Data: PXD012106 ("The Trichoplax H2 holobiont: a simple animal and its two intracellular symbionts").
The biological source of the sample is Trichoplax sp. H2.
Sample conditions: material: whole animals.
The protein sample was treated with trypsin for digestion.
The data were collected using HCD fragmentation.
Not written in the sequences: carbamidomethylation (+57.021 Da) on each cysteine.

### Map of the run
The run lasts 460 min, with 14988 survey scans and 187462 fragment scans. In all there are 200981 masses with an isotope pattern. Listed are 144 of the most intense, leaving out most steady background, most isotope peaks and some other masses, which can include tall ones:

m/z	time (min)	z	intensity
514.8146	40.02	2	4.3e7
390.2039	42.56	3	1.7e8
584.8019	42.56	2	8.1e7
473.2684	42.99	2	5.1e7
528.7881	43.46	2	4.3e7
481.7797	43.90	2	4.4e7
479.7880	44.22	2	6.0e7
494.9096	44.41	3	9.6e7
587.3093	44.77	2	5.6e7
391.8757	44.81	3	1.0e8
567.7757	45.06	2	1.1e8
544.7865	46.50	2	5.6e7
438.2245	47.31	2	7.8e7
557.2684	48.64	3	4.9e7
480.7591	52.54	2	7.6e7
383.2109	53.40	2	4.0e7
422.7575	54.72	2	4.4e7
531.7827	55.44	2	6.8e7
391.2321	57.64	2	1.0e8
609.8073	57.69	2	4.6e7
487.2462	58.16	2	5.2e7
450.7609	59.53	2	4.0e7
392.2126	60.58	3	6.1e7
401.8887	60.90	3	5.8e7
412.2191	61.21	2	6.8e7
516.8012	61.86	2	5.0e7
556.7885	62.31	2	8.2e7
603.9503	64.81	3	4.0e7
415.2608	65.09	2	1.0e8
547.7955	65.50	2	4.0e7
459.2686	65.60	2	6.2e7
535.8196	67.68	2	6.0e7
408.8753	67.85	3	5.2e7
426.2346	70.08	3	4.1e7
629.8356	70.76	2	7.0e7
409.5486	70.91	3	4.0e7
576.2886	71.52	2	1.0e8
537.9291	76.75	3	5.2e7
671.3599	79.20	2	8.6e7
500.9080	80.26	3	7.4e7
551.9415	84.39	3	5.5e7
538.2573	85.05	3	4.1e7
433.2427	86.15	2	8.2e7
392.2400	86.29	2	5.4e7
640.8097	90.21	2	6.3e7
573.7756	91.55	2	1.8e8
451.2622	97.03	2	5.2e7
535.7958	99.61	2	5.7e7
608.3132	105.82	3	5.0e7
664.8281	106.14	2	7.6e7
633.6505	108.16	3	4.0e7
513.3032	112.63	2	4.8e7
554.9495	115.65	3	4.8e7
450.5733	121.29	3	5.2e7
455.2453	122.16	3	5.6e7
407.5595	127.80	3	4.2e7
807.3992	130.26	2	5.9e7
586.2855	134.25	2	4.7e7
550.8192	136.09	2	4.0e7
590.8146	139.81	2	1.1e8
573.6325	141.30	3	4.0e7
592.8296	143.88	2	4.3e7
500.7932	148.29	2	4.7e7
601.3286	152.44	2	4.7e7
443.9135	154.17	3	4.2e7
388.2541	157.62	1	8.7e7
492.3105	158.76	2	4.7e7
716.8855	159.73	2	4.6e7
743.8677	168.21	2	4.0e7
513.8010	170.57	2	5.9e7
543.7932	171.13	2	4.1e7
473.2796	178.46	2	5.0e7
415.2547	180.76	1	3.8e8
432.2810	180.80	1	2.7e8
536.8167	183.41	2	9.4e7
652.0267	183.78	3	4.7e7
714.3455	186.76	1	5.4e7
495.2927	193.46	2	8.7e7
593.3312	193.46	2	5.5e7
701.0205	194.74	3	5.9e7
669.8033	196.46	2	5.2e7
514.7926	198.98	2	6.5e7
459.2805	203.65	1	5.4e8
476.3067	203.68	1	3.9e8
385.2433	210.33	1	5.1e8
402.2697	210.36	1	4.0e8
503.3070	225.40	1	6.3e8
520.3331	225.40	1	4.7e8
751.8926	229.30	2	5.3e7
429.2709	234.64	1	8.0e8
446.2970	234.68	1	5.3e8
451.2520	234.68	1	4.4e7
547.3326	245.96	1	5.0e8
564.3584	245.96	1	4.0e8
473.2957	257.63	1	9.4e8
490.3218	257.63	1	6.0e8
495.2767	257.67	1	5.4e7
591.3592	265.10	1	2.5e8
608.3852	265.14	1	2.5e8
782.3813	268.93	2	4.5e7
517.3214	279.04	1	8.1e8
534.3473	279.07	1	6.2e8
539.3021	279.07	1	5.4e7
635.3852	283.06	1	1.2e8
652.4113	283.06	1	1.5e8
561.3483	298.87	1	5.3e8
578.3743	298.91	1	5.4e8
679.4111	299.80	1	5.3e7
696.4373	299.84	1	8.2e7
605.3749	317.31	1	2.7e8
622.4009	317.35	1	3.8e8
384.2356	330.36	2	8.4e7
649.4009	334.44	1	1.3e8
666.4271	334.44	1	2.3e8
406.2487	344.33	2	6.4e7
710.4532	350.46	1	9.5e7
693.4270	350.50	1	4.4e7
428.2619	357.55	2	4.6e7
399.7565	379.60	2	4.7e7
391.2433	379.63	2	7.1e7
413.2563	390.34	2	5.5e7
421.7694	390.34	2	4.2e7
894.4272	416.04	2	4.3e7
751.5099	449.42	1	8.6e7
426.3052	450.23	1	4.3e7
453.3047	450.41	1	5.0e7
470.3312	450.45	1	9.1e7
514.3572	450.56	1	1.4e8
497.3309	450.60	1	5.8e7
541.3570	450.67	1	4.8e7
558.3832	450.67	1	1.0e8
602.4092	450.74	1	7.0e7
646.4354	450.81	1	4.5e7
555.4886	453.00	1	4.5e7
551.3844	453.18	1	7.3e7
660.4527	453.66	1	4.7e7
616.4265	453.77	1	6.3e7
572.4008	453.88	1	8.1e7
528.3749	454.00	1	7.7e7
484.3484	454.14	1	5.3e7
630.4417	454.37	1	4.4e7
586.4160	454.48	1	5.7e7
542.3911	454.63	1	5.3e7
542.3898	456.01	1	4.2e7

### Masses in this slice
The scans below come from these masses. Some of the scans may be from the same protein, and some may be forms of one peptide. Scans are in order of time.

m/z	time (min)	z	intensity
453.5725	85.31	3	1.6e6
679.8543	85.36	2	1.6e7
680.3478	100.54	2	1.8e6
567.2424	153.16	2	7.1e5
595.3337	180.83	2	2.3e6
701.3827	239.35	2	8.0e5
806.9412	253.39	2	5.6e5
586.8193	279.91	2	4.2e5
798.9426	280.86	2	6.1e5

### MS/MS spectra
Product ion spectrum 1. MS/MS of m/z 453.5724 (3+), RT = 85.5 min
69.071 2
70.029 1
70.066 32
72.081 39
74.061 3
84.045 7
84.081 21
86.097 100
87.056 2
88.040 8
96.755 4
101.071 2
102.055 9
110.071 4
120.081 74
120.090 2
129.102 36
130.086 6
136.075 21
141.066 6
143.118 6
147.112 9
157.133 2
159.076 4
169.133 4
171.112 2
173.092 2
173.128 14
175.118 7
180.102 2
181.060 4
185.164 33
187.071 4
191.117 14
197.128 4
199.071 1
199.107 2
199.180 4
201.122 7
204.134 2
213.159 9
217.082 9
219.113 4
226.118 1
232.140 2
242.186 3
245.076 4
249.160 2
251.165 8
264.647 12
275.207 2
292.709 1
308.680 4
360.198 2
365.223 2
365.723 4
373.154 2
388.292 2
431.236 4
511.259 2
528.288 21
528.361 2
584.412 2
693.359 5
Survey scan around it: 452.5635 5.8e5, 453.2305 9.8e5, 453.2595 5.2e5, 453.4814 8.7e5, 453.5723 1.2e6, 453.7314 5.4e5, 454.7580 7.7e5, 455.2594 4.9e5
Peaks accounted for:
86.10 immonium L/I
70.07 immonium P
528.29 y5
173.13 a2
264.65 y5++
175.12 y1
201.12 b2
431.24 y4
74.06 immonium T
87.06 immonium N
360.20 y3
511.26 y5-NH3
Possible sequences:
- SLASTNSGLPANAR, 0.90

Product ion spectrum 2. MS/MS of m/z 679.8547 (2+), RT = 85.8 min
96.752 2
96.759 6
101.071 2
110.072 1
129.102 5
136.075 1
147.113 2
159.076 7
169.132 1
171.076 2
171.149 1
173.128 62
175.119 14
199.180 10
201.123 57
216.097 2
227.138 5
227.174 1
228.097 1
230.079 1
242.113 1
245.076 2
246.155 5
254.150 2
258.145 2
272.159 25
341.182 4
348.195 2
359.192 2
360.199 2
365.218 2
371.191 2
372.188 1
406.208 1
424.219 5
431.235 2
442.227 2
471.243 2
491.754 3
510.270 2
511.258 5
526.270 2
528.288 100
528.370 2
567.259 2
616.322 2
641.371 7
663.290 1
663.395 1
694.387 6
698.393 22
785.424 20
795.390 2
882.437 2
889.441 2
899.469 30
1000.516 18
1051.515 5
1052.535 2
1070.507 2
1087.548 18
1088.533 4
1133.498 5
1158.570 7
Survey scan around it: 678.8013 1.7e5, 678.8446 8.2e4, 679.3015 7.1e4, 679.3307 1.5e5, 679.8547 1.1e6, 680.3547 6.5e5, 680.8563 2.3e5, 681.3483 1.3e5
Same neutral mass as scan 1, at another charge and at about the same time. Shared peaks include scan 1's b2, y1, y3, y4 and y5.
Peaks accounted for:
528.29 y5
173.13 a2
201.12 b2
899.47 y9
272.16 b3
698.39 y7
785.42 y8
1000.52 y10
1087.55 y11
175.12 y1
641.37 y6
159.08 int AS
511.26 y5-NH3
246.16 y2
341.18 b4-H2O
491.75 y10-H2O++
216.10 int TN
360.20 y3
431.24 y4
882.44 y9-NH3
359.19 b4
254.15 b3-H2O
442.23 b5-H2O
258.15 int SGL
372.19 int NSGL
Possible sequences:
- SLASTNSGLPANAR, 0.99

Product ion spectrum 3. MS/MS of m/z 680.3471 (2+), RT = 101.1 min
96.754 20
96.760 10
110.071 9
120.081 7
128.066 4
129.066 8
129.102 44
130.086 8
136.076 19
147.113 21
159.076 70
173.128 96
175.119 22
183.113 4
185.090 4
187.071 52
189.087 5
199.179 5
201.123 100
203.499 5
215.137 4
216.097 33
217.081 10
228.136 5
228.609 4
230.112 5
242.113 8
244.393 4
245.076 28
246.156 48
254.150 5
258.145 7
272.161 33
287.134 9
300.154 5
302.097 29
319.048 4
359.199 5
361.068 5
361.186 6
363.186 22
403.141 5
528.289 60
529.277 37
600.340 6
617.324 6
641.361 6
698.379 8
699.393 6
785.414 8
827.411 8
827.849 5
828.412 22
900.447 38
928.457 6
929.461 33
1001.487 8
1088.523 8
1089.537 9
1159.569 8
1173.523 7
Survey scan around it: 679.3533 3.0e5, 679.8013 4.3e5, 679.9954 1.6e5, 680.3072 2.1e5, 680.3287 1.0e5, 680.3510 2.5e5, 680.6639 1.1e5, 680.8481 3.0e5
Relative to scan 1, this peptide measures about 0.98 Da heavier. Shared peaks include that scan's b2, y1 and y5.
Peaks accounted for:
201.12 b2
173.13 a2
159.08 int AS
528.29 y5
246.16 y2
900.45 y9
929.46 b10
272.16 b3
175.12 y1
217.08 int TN[Deamidated]
1001.49 y10
1159.57 y12
1088.52 y11
785.41 y8
258.15 int SGL
641.36 y6
359.20 b4
254.15 b3-H2O
189.09 int ST
183.11 b2-H2O
Possible sequences:
- SLASTN[Deamidated]SGLPANAR, 0.60
- SLASTNSGLPAN[Deamidated]AR, 0.35
The fragments leave the site open.

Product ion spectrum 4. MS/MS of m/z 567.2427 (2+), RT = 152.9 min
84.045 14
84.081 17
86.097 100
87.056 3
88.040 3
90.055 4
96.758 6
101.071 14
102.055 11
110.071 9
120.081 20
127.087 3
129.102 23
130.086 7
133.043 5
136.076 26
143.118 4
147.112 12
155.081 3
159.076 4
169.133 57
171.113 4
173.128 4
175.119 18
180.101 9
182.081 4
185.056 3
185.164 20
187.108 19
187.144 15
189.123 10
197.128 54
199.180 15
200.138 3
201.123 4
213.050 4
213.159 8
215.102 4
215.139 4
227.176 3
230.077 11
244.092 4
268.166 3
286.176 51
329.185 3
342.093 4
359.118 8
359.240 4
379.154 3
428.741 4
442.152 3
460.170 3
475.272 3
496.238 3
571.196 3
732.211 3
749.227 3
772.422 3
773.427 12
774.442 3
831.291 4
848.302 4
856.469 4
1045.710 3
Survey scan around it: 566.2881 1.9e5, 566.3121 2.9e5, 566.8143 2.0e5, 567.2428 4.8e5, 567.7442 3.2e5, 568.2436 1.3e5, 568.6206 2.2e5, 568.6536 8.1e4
Peaks accounted for:
286.18 y3
84.05 immonium E-H2O
230.08 b2
102.06 immonium E
189.12 y2
359.12 b3
133.04 immonium C(cam)
213.05 b2-NH3
848.30 b7
171.11 y2-H2O
342.09 b3-NH3
831.29 b7-NH3
90.06 y1
88.04 a1
460.17 b4
749.23 b6
442.15 b4-H2O
87.06 immonium N
732.21 b6-NH3
268.17 y3-H2O
571.20 b5-H2O
Possible sequences:
- DNETECVPVA, 0.99

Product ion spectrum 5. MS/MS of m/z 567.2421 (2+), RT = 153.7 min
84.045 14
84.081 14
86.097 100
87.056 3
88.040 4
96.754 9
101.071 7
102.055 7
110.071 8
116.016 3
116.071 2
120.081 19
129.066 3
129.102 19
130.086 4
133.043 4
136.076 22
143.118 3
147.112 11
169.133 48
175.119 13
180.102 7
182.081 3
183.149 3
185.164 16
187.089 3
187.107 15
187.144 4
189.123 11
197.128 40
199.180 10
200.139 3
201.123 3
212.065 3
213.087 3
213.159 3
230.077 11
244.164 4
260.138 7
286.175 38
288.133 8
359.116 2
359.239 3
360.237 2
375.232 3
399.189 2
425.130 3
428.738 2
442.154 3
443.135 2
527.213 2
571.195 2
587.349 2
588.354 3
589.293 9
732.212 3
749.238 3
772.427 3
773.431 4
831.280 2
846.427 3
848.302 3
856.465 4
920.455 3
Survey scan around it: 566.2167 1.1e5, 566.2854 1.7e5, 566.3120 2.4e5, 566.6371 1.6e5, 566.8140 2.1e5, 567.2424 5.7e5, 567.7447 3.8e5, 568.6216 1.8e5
Same precursor as scan 4. Recurring here: that scan's b2, b3, b6, b7, y2 and y3.
Peaks accounted for:
286.18 y3
84.05 immonium E-H2O
230.08 b2
189.12 y2
102.06 immonium E
133.04 immonium C(cam)
88.04 a1
732.21 b6-NH3
848.30 b7
442.15 b4-H2O
87.06 immonium N
749.24 b6
212.07 b2-H2O
831.28 b7-NH3
359.12 b3
443.14 b4-NH3
571.20 b5-H2O
Possible sequences:
- DNETECVPVA, 0.99

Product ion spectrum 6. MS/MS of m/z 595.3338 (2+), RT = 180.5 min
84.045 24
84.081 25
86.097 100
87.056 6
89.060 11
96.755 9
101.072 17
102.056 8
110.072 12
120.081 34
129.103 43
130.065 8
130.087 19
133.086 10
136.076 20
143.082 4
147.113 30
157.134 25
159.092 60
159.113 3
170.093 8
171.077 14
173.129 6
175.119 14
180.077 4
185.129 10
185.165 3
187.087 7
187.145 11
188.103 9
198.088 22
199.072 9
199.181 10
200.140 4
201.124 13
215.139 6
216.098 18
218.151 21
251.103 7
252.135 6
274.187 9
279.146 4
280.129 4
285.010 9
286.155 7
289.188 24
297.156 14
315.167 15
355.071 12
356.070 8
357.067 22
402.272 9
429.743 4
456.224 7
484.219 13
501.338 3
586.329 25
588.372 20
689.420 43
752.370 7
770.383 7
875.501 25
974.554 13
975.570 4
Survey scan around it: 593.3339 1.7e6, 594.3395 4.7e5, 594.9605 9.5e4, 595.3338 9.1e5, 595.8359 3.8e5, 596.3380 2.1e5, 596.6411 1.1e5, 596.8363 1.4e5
Peaks accounted for:
86.10 immonium L/I
159.09 immonium W
689.42 y7
129.10 y1-H2O
147.11 y1
586.33 precursor-H2O++
875.50 y8
84.08 immonium K-NH3
157.13 int IA-CO
84.05 immonium Q-NH3
289.19 y3
198.09 b2-H2O
218.15 y2
588.37 y6
130.09 y1-NH3
216.10 b2
101.07 a1
315.17 b3
297.16 b3-H2O
201.12 y2-NH3
484.22 b4-NH3
185.13 int IA
402.27 y4
188.10 a2
199.07 b2-NH3
286.16 int VW
770.38 b7-H2O
143.08 int AA
429.74 y8-NH3++
200.14 y2-H2O
501.34 y5
Possible sequences:
- QSVWTSVIAAK, 0.99

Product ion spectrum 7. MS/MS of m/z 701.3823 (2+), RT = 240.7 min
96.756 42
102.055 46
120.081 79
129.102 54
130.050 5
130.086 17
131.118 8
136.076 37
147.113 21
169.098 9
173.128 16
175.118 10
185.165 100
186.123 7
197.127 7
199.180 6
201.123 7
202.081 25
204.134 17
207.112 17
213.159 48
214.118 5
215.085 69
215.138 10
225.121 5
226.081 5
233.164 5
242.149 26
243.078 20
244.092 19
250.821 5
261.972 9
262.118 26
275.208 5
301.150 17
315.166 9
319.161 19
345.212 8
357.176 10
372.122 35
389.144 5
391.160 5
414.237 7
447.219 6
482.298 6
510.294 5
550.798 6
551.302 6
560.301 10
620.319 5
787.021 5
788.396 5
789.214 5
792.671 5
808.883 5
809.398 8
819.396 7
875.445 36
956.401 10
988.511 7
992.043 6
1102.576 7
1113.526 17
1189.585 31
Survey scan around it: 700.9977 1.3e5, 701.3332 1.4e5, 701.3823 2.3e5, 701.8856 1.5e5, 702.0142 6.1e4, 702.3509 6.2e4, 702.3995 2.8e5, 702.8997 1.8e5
Peaks accounted for:
185.17 a2
129.10 y1-H2O
213.16 b2
875.45 y8
147.11 y1
319.16 y3
301.15 y3-H2O
204.13 y2
130.09 y1-NH3
560.30 y5
357.18 int LQD
315.17 int LSN
186.12 y2-H2O
414.24 b4
1102.58 y10
447.22 y4
510.29 b5-NH3
Possible sequences:
- VLSNLSDLLQDGK, 0.99

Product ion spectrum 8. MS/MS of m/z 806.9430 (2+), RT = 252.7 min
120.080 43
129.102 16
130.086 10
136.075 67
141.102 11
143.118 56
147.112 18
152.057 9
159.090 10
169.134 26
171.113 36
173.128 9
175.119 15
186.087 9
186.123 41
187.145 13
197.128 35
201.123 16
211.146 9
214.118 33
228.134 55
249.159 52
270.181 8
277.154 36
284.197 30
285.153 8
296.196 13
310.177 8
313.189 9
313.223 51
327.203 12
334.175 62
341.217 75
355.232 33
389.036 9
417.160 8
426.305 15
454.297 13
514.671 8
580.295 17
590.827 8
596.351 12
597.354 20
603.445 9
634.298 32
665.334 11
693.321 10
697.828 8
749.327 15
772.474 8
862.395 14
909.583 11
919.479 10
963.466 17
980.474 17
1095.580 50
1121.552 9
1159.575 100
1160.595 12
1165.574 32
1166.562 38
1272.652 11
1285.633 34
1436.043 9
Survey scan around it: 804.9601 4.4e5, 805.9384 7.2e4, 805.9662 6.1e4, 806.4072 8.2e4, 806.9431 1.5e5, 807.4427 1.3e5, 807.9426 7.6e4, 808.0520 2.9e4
Peaks accounted for:
1159.58 y10
341.22 b4
143.12 a2
228.13 b3
313.22 a4
1095.58 y10-CH4SO
171.11 b2
634.30 y5
284.20 int GIL
580.30 y10++
963.47 y8
426.31 a5
175.12 y1
749.33 y6
862.40 y7
454.30 b5
1272.65 y11
270.18 int VGI
Possible sequences:
- AVGILPVTLDTPM[Oxidation]NR, 0.99

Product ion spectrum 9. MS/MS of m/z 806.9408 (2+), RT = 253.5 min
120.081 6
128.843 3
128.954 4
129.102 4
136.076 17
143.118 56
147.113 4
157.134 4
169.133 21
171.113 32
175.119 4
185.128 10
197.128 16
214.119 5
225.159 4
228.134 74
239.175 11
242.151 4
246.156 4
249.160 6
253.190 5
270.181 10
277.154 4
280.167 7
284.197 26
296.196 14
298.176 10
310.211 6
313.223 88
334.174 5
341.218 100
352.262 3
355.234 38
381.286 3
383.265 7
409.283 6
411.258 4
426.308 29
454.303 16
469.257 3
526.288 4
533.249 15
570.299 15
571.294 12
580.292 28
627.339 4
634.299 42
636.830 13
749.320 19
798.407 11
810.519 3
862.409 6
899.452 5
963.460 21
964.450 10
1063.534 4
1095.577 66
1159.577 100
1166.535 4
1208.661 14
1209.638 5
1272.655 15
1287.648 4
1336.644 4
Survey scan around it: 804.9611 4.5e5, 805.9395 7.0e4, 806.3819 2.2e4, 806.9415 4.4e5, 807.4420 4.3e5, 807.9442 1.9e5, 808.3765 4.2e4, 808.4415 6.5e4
Same precursor as scan 8. Recurring here: that scan's y1, y5, y6, y7, y8, y10, y10++ and y11.
Peaks accounted for:
341.22 b4
1159.58 y10
313.22 a4
228.13 b3
1095.58 y10-CH4SO
143.12 a2
634.30 y5
171.11 b2
426.31 a5
580.29 y10++
284.20 int GIL
169.13 int PV-CO
963.46 y8
749.32 y6
454.30 b5
197.13 int PV
533.25 y4
1272.66 y11
570.30 y5-CH4SO
1208.66 y11-CH4SO
636.83 y11++
798.41 y7-CH4SO
298.18 int PVT
270.18 int VGI
280.17 int PVT-H2O
383.27 int VGIL
862.41 y7
310.21 int LPV
899.45 y8-CH4SO
175.12 y1
411.26 int LPVT
526.29 int PVTLD
Possible sequences:
- AVGILPVTLDTPM[Oxidation]NR, 0.99

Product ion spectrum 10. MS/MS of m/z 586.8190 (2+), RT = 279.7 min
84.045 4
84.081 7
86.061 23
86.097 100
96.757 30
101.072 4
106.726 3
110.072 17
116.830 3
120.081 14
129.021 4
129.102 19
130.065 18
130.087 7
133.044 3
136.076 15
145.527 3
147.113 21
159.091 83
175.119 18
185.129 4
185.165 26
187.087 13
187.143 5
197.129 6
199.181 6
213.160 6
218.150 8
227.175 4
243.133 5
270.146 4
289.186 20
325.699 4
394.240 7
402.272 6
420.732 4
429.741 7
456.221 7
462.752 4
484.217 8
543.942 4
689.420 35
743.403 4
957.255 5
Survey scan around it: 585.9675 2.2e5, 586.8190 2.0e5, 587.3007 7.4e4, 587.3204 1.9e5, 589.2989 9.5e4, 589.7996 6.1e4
Compared with scan 6, this peptide measures about 17.03 Da lighter. The peaks in common include that scan's y1, y2, y3, y4 and y7.
Peaks accounted for:
86.10 immonium L/I
159.09 immonium W
689.42 y7
185.17 int VI-CO
147.11 y1
289.19 y3
129.10 y1-H2O
218.15 y2
484.22 b4
429.74 y8-NH3++
130.09 y1-NH3
456.22 a4
84.08 immonium K-NH3
402.27 y4
213.16 int VI
270.15 a3
84.05 a1
101.07 immonium Q
185.13 int IA
Possible sequences:
- [Gln->pyro-Glu]-QSVWTSVIAAK, 0.99

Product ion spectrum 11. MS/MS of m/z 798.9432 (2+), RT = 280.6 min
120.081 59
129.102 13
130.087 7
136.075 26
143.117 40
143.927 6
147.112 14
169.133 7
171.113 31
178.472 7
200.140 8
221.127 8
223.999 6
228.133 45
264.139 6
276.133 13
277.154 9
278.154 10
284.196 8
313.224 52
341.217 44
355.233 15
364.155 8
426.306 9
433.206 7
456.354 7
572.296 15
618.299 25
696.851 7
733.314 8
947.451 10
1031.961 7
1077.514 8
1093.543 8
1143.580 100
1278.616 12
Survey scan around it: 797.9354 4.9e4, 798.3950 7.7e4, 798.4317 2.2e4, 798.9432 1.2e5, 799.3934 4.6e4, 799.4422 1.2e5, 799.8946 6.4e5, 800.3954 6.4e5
Relative to scan 9, the neutral mass is about 16.00 Da lighter. Shared peaks include that scan's b2, b3 and b4. Shifted by that mass, divided by the ion's charge: scan 9's y5 to 618.30, y8 to 947.45, y10 to 1143.58, y10++ to 572.30.
Peaks accounted for:
1143.58 y10
313.22 a4
228.13 b3
341.22 b4
143.12 a2
171.11 b2
618.30 y5
572.30 y10++
947.45 y8
284.20 int GIL
200.14 a3
Possible sequences:
- AVGILPVTLDTPMNR, 0.90

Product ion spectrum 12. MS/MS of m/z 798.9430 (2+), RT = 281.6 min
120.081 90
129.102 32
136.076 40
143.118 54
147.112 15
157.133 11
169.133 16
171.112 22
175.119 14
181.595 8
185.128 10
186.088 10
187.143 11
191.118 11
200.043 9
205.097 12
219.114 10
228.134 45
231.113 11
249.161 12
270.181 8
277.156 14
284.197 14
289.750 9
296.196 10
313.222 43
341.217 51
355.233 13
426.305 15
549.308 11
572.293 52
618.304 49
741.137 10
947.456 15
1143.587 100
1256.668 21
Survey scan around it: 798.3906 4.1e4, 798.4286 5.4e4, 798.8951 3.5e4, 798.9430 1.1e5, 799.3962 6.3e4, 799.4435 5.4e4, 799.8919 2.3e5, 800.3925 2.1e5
The same precursor as scan 11. Recurring here: scan 11's b2, b3, b4, y5, y8, y10 and y10++.
Peaks accounted for:
1143.59 y10
143.12 a2
572.29 y10++
341.22 b4
618.30 y5
228.13 b3
313.22 a4
171.11 b2
1256.67 y11
947.46 y8
175.12 y1
284.20 int GIL
270.18 int VGI
Possible sequences:
- AVGILPVTLDTPMNR, 0.99

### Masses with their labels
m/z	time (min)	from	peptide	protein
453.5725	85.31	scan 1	SLASTNSGLPANAR	Dihydropteridine reductase (B3S318)
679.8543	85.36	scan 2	SLASTNSGLPANAR	Dihydropteridine reductase (B3S318)
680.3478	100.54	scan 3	SLASTN[Deamidated]SGLPANAR (site uncertain)	Dihydropteridine reductase (B3S318)
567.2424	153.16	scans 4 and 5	DNETECVPVA	Dihydropteridine reductase (B3S318)
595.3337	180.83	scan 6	QSVWTSVIAAK	Dihydropteridine reductase (B3S318)
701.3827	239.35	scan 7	VLSNLSDLLQDGK	Dihydropteridine reductase (B3S318)
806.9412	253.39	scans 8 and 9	AVGILPVTLDTPM[Oxidation]NR	Dihydropteridine reductase (B3S318)
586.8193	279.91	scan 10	[Gln->pyro-Glu]-QSVWTSVIAAK	Dihydropteridine reductase (B3S318)
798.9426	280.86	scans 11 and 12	AVGILPVTLDTPMNR	Dihydropteridine reductase (B3S318)

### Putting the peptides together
- Scans 1, 2, 3, 4, 5, 6, 7, 8, 9, 10, 11 and 12: 5 peptides of Dihydropteridine reductase (TRIADDRAFT_28401, B3S318, Trichoplax adhaerens). These scans cover residues 56-68, 99-109, 152-180 and 223-232 of its 232 residues.